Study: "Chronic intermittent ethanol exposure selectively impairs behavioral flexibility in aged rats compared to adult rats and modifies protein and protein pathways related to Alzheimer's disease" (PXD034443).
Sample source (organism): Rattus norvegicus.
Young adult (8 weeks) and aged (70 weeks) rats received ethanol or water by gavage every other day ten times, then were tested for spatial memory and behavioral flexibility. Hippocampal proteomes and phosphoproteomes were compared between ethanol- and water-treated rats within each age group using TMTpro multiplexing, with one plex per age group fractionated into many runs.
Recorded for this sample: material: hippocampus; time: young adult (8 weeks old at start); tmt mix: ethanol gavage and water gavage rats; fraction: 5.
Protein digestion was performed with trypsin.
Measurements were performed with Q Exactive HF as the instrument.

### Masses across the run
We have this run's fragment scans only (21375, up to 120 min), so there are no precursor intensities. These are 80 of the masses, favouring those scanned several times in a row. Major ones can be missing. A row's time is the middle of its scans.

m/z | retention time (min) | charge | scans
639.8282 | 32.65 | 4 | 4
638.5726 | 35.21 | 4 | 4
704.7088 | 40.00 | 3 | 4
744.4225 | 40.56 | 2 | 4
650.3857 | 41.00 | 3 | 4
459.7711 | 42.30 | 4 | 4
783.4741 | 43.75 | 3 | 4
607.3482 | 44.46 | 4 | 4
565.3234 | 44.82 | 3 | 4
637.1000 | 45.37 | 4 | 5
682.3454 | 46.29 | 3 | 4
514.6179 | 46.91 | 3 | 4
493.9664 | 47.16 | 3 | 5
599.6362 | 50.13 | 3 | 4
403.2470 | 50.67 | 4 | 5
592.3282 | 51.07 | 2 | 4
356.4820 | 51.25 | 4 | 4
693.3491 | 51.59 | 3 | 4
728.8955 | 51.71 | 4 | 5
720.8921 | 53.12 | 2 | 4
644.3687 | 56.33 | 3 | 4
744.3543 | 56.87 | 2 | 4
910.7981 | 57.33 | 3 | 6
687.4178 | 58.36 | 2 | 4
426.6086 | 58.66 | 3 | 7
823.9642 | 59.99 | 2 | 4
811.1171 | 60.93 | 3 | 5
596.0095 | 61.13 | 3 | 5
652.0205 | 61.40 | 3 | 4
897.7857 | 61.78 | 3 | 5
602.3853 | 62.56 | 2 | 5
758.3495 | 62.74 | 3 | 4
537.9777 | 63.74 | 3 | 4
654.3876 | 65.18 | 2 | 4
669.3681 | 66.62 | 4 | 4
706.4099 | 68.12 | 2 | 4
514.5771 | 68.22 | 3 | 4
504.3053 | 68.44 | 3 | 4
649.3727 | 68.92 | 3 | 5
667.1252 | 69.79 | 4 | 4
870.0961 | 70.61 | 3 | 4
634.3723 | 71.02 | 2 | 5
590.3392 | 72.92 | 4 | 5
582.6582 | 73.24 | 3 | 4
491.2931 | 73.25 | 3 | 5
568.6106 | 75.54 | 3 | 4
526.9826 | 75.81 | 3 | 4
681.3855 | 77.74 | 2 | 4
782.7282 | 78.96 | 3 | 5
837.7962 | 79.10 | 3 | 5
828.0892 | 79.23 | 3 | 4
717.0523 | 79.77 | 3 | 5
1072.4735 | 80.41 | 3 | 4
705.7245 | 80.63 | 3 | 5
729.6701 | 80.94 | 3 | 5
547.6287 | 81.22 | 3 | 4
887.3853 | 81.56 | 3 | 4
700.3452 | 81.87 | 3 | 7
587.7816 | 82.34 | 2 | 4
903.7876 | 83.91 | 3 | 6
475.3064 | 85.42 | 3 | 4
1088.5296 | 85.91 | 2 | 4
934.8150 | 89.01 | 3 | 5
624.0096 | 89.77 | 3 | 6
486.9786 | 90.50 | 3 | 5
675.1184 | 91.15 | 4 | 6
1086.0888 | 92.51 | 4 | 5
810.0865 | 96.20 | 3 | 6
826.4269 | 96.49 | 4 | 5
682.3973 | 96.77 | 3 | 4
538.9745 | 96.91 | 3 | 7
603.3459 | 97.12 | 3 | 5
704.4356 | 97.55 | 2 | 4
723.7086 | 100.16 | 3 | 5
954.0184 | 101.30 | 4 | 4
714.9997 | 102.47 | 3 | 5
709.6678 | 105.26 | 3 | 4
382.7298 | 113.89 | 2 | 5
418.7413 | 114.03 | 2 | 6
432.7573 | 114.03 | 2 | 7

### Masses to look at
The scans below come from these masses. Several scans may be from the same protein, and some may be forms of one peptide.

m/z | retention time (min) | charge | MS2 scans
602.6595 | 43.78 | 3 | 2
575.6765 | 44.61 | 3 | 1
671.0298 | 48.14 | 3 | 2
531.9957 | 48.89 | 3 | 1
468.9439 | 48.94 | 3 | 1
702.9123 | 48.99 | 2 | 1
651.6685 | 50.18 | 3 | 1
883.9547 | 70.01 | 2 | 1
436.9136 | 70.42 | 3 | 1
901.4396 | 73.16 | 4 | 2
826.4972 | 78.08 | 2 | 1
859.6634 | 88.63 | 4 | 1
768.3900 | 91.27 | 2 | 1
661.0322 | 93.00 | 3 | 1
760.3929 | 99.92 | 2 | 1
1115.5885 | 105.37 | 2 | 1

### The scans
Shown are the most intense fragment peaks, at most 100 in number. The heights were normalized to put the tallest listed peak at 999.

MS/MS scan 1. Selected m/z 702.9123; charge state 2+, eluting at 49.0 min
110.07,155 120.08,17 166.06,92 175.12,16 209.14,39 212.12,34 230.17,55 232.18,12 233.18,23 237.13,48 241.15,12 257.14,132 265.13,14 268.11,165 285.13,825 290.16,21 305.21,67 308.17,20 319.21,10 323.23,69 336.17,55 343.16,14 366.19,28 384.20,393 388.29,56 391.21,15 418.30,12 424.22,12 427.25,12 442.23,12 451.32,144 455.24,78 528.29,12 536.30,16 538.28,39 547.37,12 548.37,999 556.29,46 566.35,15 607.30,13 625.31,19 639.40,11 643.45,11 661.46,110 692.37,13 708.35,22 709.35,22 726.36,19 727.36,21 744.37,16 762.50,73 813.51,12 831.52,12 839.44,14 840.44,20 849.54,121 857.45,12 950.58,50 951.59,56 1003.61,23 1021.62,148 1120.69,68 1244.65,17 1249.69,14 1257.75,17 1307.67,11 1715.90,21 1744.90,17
Labelled peaks:
451.32 y1 +K[TMTpro]
548.37 y2 +P
661.46 y3 +L
762.50 y4 +T
849.54 y5 +S
950.58 y6 +T
1021.62 y7 +A
1120.69 y8 +V
1257.75 y9 +H
285.13 b2 +FH
384.20 b3 +V
455.24 b4 +A
556.29 b5 +T
744.37 b7 +ST
857.45 b8 +L
643.45 y3-H2O
831.52 y5-H2O
1003.61 y7-H2O
366.19 b3-H2O
538.28 b5-H2O
625.31 b6-H2O
726.36 b7-H2O
839.44 b8-H2O
257.14 a2
427.25 a4
528.29 a5
209.14 internal HV-CO
237.13 internal HV
308.17 internal HVA
110.07 imm. H
120.08 imm. F
305.21 whole tag
951.59 y6 13C
Likeliest peptide: FHVATSTLPK[TMTpro]
ID confidence: 0.99
Not ruled out: none found
Protein: G-protein coupled receptor 37-like 1 (Gpr37l1, Q9QYC5)

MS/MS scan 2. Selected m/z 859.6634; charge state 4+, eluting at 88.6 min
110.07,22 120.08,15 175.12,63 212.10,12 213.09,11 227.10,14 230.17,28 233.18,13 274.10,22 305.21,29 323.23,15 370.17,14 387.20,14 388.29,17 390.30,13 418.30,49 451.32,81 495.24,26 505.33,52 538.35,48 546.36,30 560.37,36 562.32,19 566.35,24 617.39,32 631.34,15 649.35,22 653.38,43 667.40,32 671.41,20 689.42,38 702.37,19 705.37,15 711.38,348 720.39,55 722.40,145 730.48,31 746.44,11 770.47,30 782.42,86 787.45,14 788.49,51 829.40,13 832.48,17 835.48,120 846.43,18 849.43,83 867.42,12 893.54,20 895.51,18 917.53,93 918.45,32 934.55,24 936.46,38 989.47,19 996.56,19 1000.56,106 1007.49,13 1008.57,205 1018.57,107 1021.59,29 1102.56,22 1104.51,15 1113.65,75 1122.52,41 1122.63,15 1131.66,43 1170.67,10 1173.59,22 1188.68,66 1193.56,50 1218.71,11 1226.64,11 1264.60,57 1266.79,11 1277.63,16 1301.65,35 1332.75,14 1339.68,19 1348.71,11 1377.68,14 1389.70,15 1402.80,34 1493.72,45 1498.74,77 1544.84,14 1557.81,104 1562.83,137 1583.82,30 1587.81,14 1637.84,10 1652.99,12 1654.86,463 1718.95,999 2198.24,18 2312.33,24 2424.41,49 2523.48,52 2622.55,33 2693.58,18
Labelled peaks:
451.32 y1 +K[TMTpro]
538.35 y2 +S
667.40 y3 +E
782.42 y4 +D
895.51 y5 +I
996.56 y6 +T
1226.64 y8 +TE
562.32 b3 +[TMTpro]-GAE
649.35 b4 +S
720.39 b5 +A
849.43 b6 +E
936.46 b7 +S
1007.49 b8 +A
1122.52 b9 +D
1193.56 b10 +A
1264.60 b11 +A
1377.68 b12 +I
631.34 b4-H2O
702.37 b5-H2O
918.45 b7-H2O
1104.51 b9-H2O
120.08 imm. F
305.21 whole tag
Likeliest peptide: [TMTpro]-GAESAESADAAIMNNDPNFTETIDESK[TMTpro]
ID confidence: 0.90
Not ruled out: none found
Protein: Contactin associated protein 2 (Cntnap2, A0A8I6GH02)

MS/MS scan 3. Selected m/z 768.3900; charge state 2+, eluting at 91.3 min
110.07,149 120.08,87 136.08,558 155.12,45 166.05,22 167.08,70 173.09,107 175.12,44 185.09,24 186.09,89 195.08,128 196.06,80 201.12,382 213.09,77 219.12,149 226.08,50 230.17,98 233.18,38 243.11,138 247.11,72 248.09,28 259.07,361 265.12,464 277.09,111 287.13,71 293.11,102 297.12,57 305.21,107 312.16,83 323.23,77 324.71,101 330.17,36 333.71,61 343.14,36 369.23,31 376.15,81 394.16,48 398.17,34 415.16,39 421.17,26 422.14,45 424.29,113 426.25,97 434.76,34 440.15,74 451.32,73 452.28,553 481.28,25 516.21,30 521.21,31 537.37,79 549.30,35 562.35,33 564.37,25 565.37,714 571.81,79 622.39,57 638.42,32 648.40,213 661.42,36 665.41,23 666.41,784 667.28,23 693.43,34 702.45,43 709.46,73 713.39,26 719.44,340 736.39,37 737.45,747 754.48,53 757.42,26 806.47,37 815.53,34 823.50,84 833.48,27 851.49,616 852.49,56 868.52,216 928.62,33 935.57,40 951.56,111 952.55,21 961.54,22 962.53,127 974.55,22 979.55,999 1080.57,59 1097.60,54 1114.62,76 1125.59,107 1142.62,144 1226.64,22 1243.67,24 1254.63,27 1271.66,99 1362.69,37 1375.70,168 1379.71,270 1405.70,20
Labelled peaks:
265.12 y2 +M[Oxidation]V
394.16 y3 +E
452.28 b1 +[TMTpro]-F
565.37 b2 +I
666.41 b3 +T
737.45 b4 +A
851.49 b5 +N
979.55 b6 +Q
1142.62 b7 +Y
1271.66 b8 +E
201.12 y2-CH4SO
247.11 y2-H2O
330.17 y3-CH4SO
376.15 y3-H2O
667.28 y5-H2O
648.40 b3-H2O
719.44 b4-H2O
833.48 b5-H2O
961.54 b6-H2O
962.53 b6-NH3
1125.59 b7-NH3
1254.63 b8-NH3
424.29 a1
537.37 a2
638.42 a3
709.46 a4
823.50 a5
951.56 a6
1114.62 a7
1243.67 a8
736.39 precursor-CH4SO(2+)
173.09 internal TA
186.09 internal AN
243.11 internal NQ
259.07 internal EM[Oxidation]-H2O
277.09 internal EM[Oxidation]
287.13 internal TAN
293.11 internal YE
421.17 internal QYE
422.14 internal YEM[Oxidation]-H2O
440.15 internal YEM[Oxidation]
120.08 imm. F
136.08 imm. Y
305.21 whole tag
Likeliest peptide: [TMTpro]-FITANQYEM[Oxidation]V
ID confidence: 0.99
Not ruled out: none found
Protein: Tetraspanin (Tspan7, A0A9K3Y7X8)

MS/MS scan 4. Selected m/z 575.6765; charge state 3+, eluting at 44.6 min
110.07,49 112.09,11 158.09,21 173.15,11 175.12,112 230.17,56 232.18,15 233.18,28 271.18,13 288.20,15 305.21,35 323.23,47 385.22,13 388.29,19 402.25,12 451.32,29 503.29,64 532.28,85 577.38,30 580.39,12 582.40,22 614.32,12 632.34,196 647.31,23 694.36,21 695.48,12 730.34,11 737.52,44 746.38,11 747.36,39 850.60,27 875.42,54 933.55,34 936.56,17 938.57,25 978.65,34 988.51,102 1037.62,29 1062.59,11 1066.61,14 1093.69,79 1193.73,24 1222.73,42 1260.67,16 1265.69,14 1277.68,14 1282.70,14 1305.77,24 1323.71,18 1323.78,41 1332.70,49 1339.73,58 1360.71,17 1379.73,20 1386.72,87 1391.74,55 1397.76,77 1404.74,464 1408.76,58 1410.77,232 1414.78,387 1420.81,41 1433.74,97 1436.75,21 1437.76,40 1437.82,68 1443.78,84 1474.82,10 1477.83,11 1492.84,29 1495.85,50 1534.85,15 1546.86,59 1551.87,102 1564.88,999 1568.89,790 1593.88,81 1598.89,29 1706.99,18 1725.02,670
Labelled peaks:
175.12 y1 +R
288.20 y2 +L
402.25 y3 +N
503.29 y4 +T
632.34 y5 +E
747.36 y6 +D
875.42 y7 +Q
988.51 y8 +L
737.52 b1 +[TMTpro]-K[TMTpro]
850.60 b2 +L
978.65 b3 +Q
1093.69 b4 +D
1222.73 b5 +E
1323.78 b6 +T
1437.82 b7 +N
158.09 y1-NH3
271.18 y2-NH3
385.22 y3-NH3
614.32 y5-H2O
730.34 y6-NH3
1305.77 b6-H2O
1725.02 precursor
112.09 imm. R-NH3
305.21 whole tag
Likeliest peptide: [TMTpro]-K[TMTpro]LQDETNLR
ID confidence: 0.99
Not ruled out: none found
Protein: Glial fibrillary acidic protein (Gfap, P47819)

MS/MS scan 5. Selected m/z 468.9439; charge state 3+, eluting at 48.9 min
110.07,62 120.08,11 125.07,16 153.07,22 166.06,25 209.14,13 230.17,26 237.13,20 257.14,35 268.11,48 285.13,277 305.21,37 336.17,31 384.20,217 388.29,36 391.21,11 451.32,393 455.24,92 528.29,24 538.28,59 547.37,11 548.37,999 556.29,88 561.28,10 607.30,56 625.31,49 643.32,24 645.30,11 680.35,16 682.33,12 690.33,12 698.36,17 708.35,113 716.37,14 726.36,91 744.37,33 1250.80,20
The same neutral mass as scan 1, in a different charge state and at about the same time. Recurring here: that scan's b2, b3, b4, b5, b7, y1 and y2.
Labelled peaks:
451.32 y1 +K[TMTpro]
548.37 y2 +P
285.13 b2 +FH
384.20 b3 +V
455.24 b4 +A
556.29 b5 +T
643.32 b6 +S
744.37 b7 +T
538.28 b5-H2O
625.31 b6-H2O
726.36 b7-H2O
257.14 a2
528.29 a5
716.37 a7
209.14 internal HV-CO
237.13 internal HV
110.07 imm. H
120.08 imm. F
305.21 whole tag
Likeliest peptide: FHVATSTLPK[TMTpro]
ID confidence: 0.99
Not ruled out: none found
Protein: G-protein coupled receptor 37-like 1 (Gpr37l1, Q9QYC5)

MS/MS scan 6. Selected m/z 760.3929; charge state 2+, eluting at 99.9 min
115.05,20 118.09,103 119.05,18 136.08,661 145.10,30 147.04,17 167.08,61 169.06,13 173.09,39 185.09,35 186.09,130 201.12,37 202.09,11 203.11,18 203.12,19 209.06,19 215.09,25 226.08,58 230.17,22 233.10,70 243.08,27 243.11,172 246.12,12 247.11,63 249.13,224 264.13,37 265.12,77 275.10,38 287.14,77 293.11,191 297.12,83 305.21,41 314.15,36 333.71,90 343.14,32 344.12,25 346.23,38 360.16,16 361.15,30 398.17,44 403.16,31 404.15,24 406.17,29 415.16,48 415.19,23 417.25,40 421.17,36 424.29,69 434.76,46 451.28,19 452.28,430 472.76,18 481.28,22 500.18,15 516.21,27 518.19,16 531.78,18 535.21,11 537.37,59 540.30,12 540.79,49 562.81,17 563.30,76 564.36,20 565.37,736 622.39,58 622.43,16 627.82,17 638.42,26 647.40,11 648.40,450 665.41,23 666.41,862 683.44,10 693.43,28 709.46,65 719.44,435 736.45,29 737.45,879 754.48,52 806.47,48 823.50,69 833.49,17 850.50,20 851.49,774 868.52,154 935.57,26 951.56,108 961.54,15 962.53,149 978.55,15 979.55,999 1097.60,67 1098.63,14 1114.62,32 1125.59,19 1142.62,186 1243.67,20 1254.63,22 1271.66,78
Relative to scan 3, this peptide measures about 15.99 Da lighter. The peaks in common include that scan's b1, b2, b3, b4, b5, b6, b7 and b8. Shifted by that mass: scan 3's y2 to 249.13.
Labelled peaks:
118.09 y1 +V
249.13 y2 +M
452.28 b1 +[TMTpro]-F
565.37 b2 +I
666.41 b3 +T
737.45 b4 +A
851.49 b5 +N
979.55 b6 +Q
1142.62 b7 +Y
1271.66 b8 +E
360.16 y3-H2O
648.40 b3-H2O
719.44 b4-H2O
833.49 b5-H2O
961.54 b6-H2O
962.53 b6-NH3
1125.59 b7-NH3
1254.63 b8-NH3
424.29 a1
537.37 a2
638.42 a3
709.46 a4
823.50 a5
951.56 a6
1114.62 a7
1243.67 a8
145.10 internal TA-CO
173.09 internal TA
186.09 internal AN
243.11 internal NQ
265.12 internal YE-CO
275.10 internal YE-H2O
287.14 internal TAN
293.11 internal YE
314.15 internal ANQ
403.16 internal QYE-H2O
406.17 internal NQY
415.19 internal TANQ
421.17 internal QYE
535.21 internal NQYE
136.08 imm. Y
305.21 whole tag
Likeliest peptide: [TMTpro]-FITANQYEMV
ID confidence: 0.99
Not ruled out: none found
Protein: Tetraspanin (Tspan7, A0A9K3Y7X8)

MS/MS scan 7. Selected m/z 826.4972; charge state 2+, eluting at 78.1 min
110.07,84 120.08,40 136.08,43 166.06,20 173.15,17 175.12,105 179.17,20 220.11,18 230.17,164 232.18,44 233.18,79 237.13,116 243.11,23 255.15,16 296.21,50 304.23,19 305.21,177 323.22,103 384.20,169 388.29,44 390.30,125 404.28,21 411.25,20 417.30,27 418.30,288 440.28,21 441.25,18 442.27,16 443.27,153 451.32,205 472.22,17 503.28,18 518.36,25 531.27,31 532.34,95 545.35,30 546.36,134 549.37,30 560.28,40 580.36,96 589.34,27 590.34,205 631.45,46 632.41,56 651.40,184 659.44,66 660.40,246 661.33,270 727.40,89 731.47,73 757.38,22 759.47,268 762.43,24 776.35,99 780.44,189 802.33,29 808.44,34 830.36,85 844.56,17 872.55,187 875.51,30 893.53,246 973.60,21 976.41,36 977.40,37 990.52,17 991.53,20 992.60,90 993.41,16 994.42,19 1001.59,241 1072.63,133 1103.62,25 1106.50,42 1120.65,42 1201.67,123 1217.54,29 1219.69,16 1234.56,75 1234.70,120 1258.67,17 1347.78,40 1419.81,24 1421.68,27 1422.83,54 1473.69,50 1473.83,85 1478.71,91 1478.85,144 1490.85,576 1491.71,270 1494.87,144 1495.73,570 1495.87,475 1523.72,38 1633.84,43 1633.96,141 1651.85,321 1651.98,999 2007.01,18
Labelled peaks:
451.32 y1 +K[TMTpro]
580.36 y2 +E
651.40 y3 +A
780.44 y4 +E
893.53 y5 +L
992.60 y6 +V
1120.65 y7 +Q
1234.70 y8 +N
418.30 b1 +[TMTpro]-L
532.34 b2 +N
660.40 b3 +Q
759.47 b4 +V
872.55 b5 +L
1001.59 b6 +E
1072.63 b7 +A
1201.67 b8 +E
762.43 y4-H2O
1103.62 y7-NH3
390.30 a1
632.41 a3
731.47 a4
844.56 a5
973.60 a6
1651.98 precursor
305.21 whole tag
Likeliest peptide: [TMTpro]-LNQVLEAEK[TMTpro]
ID confidence: 0.99
Not ruled out: none found
Protein: Pleckstrin homology domain-containing family D member 1 (Plekhd1, B1WBU8)

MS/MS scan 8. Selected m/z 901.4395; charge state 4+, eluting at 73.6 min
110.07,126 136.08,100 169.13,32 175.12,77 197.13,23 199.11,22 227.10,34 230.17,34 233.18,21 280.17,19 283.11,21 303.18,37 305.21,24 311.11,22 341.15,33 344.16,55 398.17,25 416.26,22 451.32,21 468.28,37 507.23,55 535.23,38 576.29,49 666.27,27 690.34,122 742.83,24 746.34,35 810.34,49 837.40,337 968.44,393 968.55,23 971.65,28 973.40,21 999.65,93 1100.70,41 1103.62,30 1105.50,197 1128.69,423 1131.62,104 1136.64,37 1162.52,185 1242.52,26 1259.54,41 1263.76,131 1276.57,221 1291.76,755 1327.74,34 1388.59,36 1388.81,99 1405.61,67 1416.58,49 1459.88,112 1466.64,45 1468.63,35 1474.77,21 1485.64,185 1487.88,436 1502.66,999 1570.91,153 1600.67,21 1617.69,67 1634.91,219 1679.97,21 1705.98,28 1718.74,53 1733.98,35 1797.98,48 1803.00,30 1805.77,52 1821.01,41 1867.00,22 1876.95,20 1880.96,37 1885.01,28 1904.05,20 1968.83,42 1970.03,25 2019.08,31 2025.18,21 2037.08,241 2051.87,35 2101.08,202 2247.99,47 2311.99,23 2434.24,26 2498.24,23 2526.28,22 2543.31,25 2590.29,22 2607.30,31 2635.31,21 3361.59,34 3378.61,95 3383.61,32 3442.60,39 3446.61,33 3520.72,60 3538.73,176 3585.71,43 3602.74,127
Labelled peaks:
175.12 y1 +R
303.18 y2 +Q
416.26 y3 +I
576.29 y4 +C[Carbamidomethyl]
690.34 y5 +N
837.40 y6 +F
968.44 y7 +M
1105.50 y8 +H
1162.52 y9 +G
1276.57 y10 +N
1405.61 y11 +E
1502.66 y12 +P
1617.69 y13 +D
1718.74 y14 +T
1805.77 y15 +S
1968.83 y16 +Y
2311.99 y19 +PVM[Oxidation]
468.28 b1 +[TMTpro]-Y
999.65 b3 +K[TMTpro]V
1128.69 b4 +E
1291.76 b5 +Y
1388.81 b6 +P
1487.88 b7 +V
1634.91 b8 +M[Oxidation]
1797.98 b9 +Y
1885.01 b10 +S
2101.08 b12 +TD
2498.24 b16
2635.31 b17 +H
1259.54 y10-NH3
1388.59 y11-NH3
1485.64 y12-NH3
742.83 y12-H2O(2+)
1600.67 y13-NH3
2051.87 y17-CH4SO
2247.99 y19-CH4SO
1570.91 b8-CH4SO
1733.98 b9-CH4SO
1821.01 b10-CH4SO
1867.00 b10-H2O
2037.08 b12-CH4SO
2434.24 b16-CH4SO
971.65 a3
1100.70 a4
1263.76 a5
1459.88 a7
2607.30 a17
3602.74 precursor
169.13 internal PV-CO
197.13 internal PV
199.11 internal PE-CO
227.10 internal PE
283.11 internal M[Oxidation]Y-CO
311.11 internal M[Oxidation]Y
341.15 internal PEN
344.16 internal PVM[Oxidation]
398.17 internal PENG
507.23 internal YPVM[Oxidation]
535.23 internal PENGH
666.27 internal PENGHM
110.07 imm. H
136.08 imm. Y
305.21 whole tag
Likeliest peptide: [TMTpro]-YK[TMTpro]VEYPVM[Oxidation]YSTDPENGHMFNC[Carbamidomethyl]IQR
ID confidence: 0.99
Not ruled out: none found
Protein: Microsomal glutathione S-transferase 3 (Mgst3, D4ADS4)

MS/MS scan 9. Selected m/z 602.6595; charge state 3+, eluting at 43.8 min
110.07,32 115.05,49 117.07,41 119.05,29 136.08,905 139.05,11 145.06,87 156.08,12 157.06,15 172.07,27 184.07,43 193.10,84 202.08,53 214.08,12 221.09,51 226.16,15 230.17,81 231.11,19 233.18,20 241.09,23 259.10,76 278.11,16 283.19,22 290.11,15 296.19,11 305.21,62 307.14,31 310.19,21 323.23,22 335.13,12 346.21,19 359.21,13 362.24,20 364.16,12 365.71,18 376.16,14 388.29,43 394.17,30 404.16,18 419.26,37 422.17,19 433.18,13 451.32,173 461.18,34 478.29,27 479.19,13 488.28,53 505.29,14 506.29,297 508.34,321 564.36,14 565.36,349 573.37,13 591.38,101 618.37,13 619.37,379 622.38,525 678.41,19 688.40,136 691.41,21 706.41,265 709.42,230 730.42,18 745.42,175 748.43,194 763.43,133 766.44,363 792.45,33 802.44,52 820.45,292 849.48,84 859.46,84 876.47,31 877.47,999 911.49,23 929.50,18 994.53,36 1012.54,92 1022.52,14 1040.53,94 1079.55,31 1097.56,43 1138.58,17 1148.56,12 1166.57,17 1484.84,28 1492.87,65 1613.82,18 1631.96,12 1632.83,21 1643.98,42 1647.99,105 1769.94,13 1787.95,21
Labelled peaks:
451.32 y1 +K[TMTpro]
226.16 y1(2+)
508.34 y2 +G
565.36 y3 +G
283.19 y3(2+)
622.38 y4 +G
709.42 y5 +S
766.44 y6 +G
929.50 y7 +Y
362.24 b1 +[TMTpro]-G
419.26 b2 +G
506.29 b3 +S
619.37 b4 +I
706.41 b5 +S
763.43 b6 +G
820.45 b7 +G
877.47 b8 +G
1040.53 b9 +Y
1097.56 b10 +G
691.41 y5-H2O
346.21 y5-H2O(2+)
748.43 y6-H2O
911.49 y7-H2O
488.28 b3-H2O
688.40 b5-H2O
745.42 b6-H2O
802.44 b7-H2O
859.46 b8-H2O
1022.52 b9-H2O
1079.55 b10-H2O
1166.57 b11-H2O
478.29 a3
591.38 a4
678.41 a5
792.45 a7
849.48 a8
1012.54 a9
115.05 internal GG
117.07 internal GS-CO
145.06 internal GS
172.07 internal GGG
184.07 internal SGG-H2O
193.10 internal GY-CO
202.08 internal SGG
221.09 internal GY
259.10 internal SGGG
278.11 internal GGY
335.13 internal GGGY
136.08 imm. Y
305.21 whole tag
Likeliest peptide: [TMTpro]-GGSISGGGYGSGGGK[TMTpro]
ID confidence: 0.99
Not ruled out: none found
Protein: Keratin, type II cytoskeletal 2 epidermal (KRT2, P35908, Homo sapiens) (or a close relative), a common contaminant

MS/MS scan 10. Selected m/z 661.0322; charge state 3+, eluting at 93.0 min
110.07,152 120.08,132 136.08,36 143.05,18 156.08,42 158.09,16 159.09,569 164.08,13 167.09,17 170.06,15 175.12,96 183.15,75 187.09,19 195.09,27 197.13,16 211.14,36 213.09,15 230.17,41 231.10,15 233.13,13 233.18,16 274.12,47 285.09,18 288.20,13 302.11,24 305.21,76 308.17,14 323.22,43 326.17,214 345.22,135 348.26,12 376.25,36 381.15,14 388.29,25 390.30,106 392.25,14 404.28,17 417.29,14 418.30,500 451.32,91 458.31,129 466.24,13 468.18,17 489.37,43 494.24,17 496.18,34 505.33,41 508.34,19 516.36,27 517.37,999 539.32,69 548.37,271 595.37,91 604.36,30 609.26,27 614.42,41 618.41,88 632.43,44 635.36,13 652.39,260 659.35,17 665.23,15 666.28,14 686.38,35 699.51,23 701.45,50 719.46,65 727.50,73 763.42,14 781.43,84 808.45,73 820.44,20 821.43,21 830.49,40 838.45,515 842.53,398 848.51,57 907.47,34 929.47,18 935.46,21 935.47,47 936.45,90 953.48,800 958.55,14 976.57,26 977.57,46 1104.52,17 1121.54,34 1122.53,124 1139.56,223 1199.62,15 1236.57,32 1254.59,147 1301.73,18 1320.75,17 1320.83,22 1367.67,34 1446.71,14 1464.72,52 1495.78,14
Labelled peaks:
175.12 y1 +R
288.20 y2 +L
345.22 y3 +G
458.31 y4 +I
595.37 y5 +H
652.39 y6 +G
781.43 y7 +E
838.45 y8 +G
953.48 y9 +N[Deamidated]
1139.56 y10 +W
1254.59 y11 +D
1367.67 y12 +L
1464.72 y13 +P
418.30 b1 +[TMTpro]-I
517.37 b2 +V
614.42 b3 +P
727.50 b4 +L
842.53 b5 +D
158.09 y1-NH3
635.36 y6-NH3
763.42 y7-H2O
820.44 y8-H2O
821.43 y8-NH3
935.47 y9-H2O
936.45 y9-NH3
1121.54 y10-H2O
1122.53 y10-NH3
1236.57 y11-H2O
1446.71 y13-H2O
390.30 a1
489.37 a2
699.51 a4
167.09 internal GH-CO
183.15 internal PL-CO
195.09 internal GH
197.13 internal VP
211.14 internal PL
274.12 internal DW-CO
302.11 internal DW
308.17 internal GHI
326.17 internal PLD
381.15 internal GEGH
110.07 imm. H
159.09 imm. W
305.21 whole tag
Likeliest peptide: [TMTpro]-IVPLDWN[Deamidated]GEGHIGLR
ID confidence: 0.99
Not ruled out: none found
Protein: Contactin associated protein 2 (Cntnap2, A0A8I6GH02)

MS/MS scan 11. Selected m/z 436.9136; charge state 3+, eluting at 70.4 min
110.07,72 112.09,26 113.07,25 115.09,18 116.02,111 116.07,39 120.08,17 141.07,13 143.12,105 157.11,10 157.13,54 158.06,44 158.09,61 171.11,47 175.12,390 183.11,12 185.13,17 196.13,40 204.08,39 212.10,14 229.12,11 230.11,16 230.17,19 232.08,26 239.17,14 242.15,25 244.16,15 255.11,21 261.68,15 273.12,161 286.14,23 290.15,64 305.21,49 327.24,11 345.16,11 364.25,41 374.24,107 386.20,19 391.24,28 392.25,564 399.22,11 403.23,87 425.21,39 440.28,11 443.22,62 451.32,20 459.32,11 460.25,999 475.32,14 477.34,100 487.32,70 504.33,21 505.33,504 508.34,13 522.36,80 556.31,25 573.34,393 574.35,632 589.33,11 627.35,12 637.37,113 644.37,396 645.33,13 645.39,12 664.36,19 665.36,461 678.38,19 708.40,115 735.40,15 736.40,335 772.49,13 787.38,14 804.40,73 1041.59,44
Labelled peaks:
175.12 y1 +R
290.15 y2 +D
403.23 y3 +I
460.25 y4 +G
573.34 y5 +L
644.37 y6 +A
804.40 y7 +C[Carbamidomethyl]
392.25 b1 +[TMTpro]-S
505.33 b2 +L
665.36 b3 +C[Carbamidomethyl]
736.40 b4 +A
157.11 y1-H2O
158.09 y1-NH3
273.12 y2-NH3
386.20 y3-NH3
443.22 y4-NH3
556.31 y5-NH3
627.35 y6-NH3
787.38 y7-NH3
487.32 b2-H2O
364.25 a1
477.34 a2
637.37 a3
708.40 a4
143.12 internal LG-CO
157.13 internal AL-CO
171.11 internal LG
185.13 internal AL
204.08 internal C[Carbamidomethyl]A-CO
229.12 internal ID
232.08 internal C[Carbamidomethyl]A
242.15 internal ALG
286.14 internal GID
345.16 internal LC[Carbamidomethyl]A
399.22 internal LGID
112.09 imm. R-NH3
305.21 whole tag
Likeliest peptide: [TMTpro]-SLC[Carbamidomethyl]ALGIDR
ID confidence: 0.99
Not ruled out: none found
Protein: G-protein coupled receptor 37-like 1 (Gpr37l1, Q9QYC5)

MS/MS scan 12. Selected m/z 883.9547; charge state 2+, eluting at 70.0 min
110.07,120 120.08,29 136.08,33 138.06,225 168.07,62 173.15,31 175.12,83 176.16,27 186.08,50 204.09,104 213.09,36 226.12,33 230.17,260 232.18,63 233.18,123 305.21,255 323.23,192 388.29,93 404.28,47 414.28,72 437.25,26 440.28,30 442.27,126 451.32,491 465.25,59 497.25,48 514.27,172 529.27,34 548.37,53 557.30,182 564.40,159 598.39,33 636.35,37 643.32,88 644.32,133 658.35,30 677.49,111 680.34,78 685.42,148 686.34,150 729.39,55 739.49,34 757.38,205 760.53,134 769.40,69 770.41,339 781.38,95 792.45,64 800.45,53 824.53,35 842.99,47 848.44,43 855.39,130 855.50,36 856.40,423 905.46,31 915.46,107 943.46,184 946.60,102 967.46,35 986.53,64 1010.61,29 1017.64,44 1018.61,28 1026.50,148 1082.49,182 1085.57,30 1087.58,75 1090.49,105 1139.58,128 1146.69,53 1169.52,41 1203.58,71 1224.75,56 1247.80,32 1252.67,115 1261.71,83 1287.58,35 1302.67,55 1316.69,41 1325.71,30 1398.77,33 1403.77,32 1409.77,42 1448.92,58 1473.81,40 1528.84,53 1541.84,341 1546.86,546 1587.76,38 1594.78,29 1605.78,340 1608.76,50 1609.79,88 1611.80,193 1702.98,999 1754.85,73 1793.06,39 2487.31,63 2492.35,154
Labelled peaks:
451.32 y1 +K[TMTpro]
598.39 y2 +F
685.42 y3 +S
800.45 y4 +D
986.53 y5 +W
1087.58 y6 +T
1302.67 y8 +SQ
465.25 b1 +[TMTpro]-C[Carbamidomethyl]
680.34 b3 +SQ
781.38 b4 +T
967.46 b5 +W
1082.49 b6 +D
1169.52 b7 +S
437.25 a1
120.08 imm. F
305.21 whole tag
Likeliest peptide: [TMTpro]-C[Carbamidomethyl]SQTWDSFK[TMTpro]
ID confidence: 0.90
Not ruled out: none found
Protein: Contactin associated protein 2 (Cntnap2, A0A8I6GH02)

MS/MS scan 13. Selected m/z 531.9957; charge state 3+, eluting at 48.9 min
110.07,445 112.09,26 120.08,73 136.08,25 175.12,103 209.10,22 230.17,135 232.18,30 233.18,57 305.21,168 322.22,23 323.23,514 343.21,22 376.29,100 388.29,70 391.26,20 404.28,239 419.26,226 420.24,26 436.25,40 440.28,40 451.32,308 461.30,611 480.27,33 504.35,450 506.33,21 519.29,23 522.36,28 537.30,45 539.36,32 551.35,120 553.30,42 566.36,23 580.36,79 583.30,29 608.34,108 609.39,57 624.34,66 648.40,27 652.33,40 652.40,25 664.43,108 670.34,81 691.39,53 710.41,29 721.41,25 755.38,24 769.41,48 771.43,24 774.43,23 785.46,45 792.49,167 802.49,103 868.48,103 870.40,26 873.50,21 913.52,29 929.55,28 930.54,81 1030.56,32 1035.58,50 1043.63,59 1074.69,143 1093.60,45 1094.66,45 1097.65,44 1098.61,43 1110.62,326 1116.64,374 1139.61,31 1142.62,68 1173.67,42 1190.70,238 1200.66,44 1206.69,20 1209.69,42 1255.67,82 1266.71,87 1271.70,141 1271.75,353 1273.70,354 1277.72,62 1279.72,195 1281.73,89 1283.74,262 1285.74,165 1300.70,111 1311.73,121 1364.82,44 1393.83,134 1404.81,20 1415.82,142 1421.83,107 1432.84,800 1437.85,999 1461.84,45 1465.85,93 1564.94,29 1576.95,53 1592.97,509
Labelled peaks:
175.12 y1 +R
1043.63 y6
1190.70 y7 +F
404.28 b1 +[TMTpro]-V
551.35 b2 +F
930.54 b5 +EHI
1173.67 y7-NH3
376.29 a1
652.40 a3
110.07 imm. H
112.09 imm. R-NH3
120.08 imm. F
305.21 whole tag
Likeliest peptide: [TMTpro]-VFEHIGK[TMTpro]R
ID confidence: 0.85
Not ruled out: something else 0.15
Protein: Catalase (Cat, P04762)

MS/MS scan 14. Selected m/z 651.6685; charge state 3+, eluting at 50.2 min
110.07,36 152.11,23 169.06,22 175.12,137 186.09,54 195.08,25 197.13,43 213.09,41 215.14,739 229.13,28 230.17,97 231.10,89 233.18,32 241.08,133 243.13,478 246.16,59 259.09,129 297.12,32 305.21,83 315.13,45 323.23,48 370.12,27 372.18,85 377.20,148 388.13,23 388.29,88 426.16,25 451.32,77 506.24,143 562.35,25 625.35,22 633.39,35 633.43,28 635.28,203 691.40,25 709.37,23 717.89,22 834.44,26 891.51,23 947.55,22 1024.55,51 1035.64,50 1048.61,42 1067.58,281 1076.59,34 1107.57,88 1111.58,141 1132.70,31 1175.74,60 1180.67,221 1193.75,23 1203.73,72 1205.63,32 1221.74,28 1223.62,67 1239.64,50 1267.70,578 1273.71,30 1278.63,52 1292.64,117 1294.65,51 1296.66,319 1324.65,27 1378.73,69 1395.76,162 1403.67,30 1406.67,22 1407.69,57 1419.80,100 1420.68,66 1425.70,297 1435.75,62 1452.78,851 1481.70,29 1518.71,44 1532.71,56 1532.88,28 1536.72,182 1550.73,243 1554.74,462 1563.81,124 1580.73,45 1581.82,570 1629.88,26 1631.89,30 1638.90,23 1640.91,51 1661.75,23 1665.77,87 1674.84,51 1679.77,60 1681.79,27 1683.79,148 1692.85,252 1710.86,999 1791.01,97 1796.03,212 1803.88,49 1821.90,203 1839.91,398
Labelled peaks:
175.12 y1 +R
246.16 y2 +A
377.20 y3 +M
506.24 y4 +E
635.28 y5 +E
1067.58 y6 +K[TMTpro]
1180.67 y7 +L
1267.70 y8 +S
1395.76 y9 +Q
1452.78 y10 +G
1581.82 y11 +E
1710.86 y12 +E
1839.91 y13 +E
243.13 b2 +LE
372.18 b3 +E
229.13 y2-NH3
625.35 y8-H2O(2+)
1378.73 y9-NH3
1435.75 y10-NH3
717.89 y10-H2O(2+)
1563.81 y11-H2O
1692.85 y12-H2O
1821.90 y13-H2O
215.14 a2
186.09 internal GQ
231.10 internal EE-CO
241.08 internal EE-H2O
259.09 internal EE
297.12 internal EGQ-H2O
315.13 internal EGQ
370.12 internal EEE-H2O
388.13 internal EEE
562.35 internal K[TMTpro]E
633.43 internal SLK[TMTpro]
691.40 internal K[TMTpro]EE
305.21 whole tag
Likeliest peptide: LEEEGQSLK[TMTpro]EEMAR
ID confidence: 0.99
Not ruled out: none found
Protein: Glial fibrillary acidic protein (Gfap, P47819)

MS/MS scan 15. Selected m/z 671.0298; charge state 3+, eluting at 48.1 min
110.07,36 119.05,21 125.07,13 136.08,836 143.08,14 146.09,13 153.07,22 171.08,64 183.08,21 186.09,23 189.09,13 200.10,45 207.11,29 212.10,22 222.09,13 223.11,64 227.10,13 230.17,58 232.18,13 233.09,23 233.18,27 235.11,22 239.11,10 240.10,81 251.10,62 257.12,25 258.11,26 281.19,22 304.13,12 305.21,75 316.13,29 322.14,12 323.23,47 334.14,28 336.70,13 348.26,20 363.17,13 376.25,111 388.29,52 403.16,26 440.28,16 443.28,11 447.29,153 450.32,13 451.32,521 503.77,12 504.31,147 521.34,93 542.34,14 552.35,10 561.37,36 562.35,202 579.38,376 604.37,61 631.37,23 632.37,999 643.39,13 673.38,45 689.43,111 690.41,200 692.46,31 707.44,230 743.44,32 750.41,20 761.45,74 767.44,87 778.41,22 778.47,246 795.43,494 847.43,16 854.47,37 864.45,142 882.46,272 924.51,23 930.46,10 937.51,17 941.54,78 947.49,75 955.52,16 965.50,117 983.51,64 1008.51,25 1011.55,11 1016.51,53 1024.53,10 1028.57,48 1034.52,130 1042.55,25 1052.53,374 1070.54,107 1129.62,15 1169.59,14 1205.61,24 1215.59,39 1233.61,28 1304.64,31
Labelled peaks:
451.32 y1 +K[TMTpro]
579.38 y2 +Q
707.44 y3 +Q
778.47 y4 +A
941.54 y5 +Y
1028.57 y6 +S
1129.62 y7 +T
376.25 b1 +[TMTpro]-A
447.29 b2 +A
504.31 b3 +G
632.37 b4 +Q
795.43 b5 +Y
882.46 b6 +S
983.51 b7 +T
1070.54 b8 +S
1233.61 b9 +Y
1304.64 b10 +A
561.37 y2-H2O
562.35 y2-NH3
689.43 y3-H2O
690.41 y3-NH3
761.45 y4-NH3
924.51 y5-NH3
1011.55 y6-NH3
778.41 b5-NH3
864.45 b6-H2O
965.50 b7-H2O
1052.53 b8-H2O
1215.59 b9-H2O
348.26 a1
604.37 a4
767.44 a5
854.47 a6
955.52 a7
1042.55 a8
1205.61 a9
171.08 internal ST-H2O
186.09 internal GQ
189.09 internal ST
200.10 internal AQ
207.11 internal YA-CO
223.11 internal YS-CO
233.09 internal YS-H2O
235.11 internal YA
251.10 internal YS
257.12 internal QQ
304.13 internal SYA-H2O
322.14 internal SYA
363.17 internal YAQ
136.08 imm. Y
305.21 whole tag
Likeliest peptide: [TMTpro]-AAGQYSTSYAQQK[TMTpro]
ID confidence: 0.99
Not ruled out: none found
Protein: Dynamin-like GTPase OPA1, mitochondrial (Opa1, A0A8I6A517)

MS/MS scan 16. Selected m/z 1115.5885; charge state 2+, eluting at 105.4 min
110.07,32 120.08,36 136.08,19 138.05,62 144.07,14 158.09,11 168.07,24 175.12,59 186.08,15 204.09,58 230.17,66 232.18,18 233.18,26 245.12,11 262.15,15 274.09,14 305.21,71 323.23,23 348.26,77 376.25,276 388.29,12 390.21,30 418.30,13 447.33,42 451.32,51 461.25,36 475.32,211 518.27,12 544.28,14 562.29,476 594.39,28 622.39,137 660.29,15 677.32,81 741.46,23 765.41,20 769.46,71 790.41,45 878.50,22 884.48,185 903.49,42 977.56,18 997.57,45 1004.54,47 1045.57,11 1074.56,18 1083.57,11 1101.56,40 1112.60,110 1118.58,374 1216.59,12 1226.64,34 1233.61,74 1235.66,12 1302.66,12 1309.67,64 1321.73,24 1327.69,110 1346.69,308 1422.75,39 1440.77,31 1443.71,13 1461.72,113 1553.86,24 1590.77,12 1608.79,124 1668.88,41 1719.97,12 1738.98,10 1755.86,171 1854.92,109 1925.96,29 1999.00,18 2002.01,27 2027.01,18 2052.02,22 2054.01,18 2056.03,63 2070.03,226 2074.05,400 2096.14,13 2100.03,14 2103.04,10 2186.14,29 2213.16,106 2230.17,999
Labelled peaks:
175.12 y1 +R
262.15 y2 +S
390.21 y4 +GA
461.25 y5 +A
562.29 y6 +T
677.32 y7 +D
790.41 y8 +I
903.49 y9 +L
1004.54 y10 +T
1118.58 y11 +N
1233.61 y12 +D
1346.69 y13 +L
1461.72 y14 +D
1608.79 y15 +F
1755.86 y16 +F
1854.92 y17 +V
376.25 b1 +[TMTpro]-A
475.32 b2 +V
622.39 b3 +F
769.46 b4 +F
884.48 b5 +D
997.57 b6 +L
1112.60 b7 +D
1226.64 b8 +N
1327.69 b9 +T
1440.77 b10 +L
1553.86 b11 +I
1668.88 b12 +D
158.09 y1-NH3
245.12 y2-NH3
544.28 y6-H2O
660.29 y7-NH3
1101.56 y11-NH3
1216.59 y12-NH3
1443.71 y14-H2O
1590.77 y15-H2O
1309.67 b9-H2O
1422.75 b10-H2O
348.26 a1
447.33 a2
594.39 a3
741.46 a4
2230.17 precursor
120.08 imm. F
305.21 whole tag
Likeliest peptide: [TMTpro]-AVFFDLDNTLIDTAGASR
ID confidence: 0.99
Not ruled out: none found
Protein: N-acylneuraminate-9-phosphatase (Nanp, Q5M969)

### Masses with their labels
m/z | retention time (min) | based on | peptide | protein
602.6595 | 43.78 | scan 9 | [TMTpro]-GGSISGGGYGSGGGK[TMTpro] | KRT2 of Homo sapiens (or a close relative), a contaminant
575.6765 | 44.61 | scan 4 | [TMTpro]-K[TMTpro]LQDETNLR | Gfap
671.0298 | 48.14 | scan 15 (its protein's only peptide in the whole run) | [TMTpro]-AAGQYSTSYAQQK[TMTpro] | Opa1 (rests on one peptide)
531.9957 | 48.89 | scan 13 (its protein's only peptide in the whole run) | [TMTpro]-VFEHIGK[TMTpro]R | Cat (rests on one peptide)
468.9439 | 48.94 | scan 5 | FHVATSTLPK[TMTpro] | Gpr37l1
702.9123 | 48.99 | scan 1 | FHVATSTLPK[TMTpro] | Gpr37l1
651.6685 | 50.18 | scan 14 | LEEEGQSLK[TMTpro]EEMAR | Gfap
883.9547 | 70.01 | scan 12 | [TMTpro]-C[Carbamidomethyl]SQTWDSFK[TMTpro] | Cntnap2
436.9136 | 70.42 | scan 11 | [TMTpro]-SLC[Carbamidomethyl]ALGIDR | Gpr37l1
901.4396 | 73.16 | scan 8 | [TMTpro]-YK[TMTpro]VEYPVM[Oxidation]YSTDPENGHMFNC[Carbamidomethyl]IQR | Mgst3
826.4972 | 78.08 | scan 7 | [TMTpro]-LNQVLEAEK[TMTpro] | Plekhd1
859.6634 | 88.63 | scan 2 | [TMTpro]-GAESAESADAAIMNNDPNFTETIDESK[TMTpro] | Cntnap2
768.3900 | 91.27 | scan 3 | [TMTpro]-FITANQYEM[Oxidation]V | Tspan7
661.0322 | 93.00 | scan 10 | [TMTpro]-IVPLDWN[Deamidated]GEGHIGLR | Cntnap2
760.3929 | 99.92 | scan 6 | [TMTpro]-FITANQYEMV | Tspan7
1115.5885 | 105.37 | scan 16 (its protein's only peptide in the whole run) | [TMTpro]-AVFFDLDNTLIDTAGASR | Nanp (rests on one peptide)

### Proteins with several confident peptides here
- Scans 1, 5 and 11: 2 peptides of G-protein coupled receptor 37-like 1 (Gpr37l1, Q9QYC5). These scans cover residues 220-238 of its 481 residues.
- Scans 2, 10 and 12: 3 peptides of Contactin associated protein 2 (Cntnap2, A0A8I6GH02). These scans cover residues 161-175, 569-577 and 1301-1327 of its 1332 residues.
- Scans 4 and 14: 2 peptides of Glial fibrillary acidic protein (Gfap, P47819). These scans cover residues 152-160 and 329-342 of its 430 residues.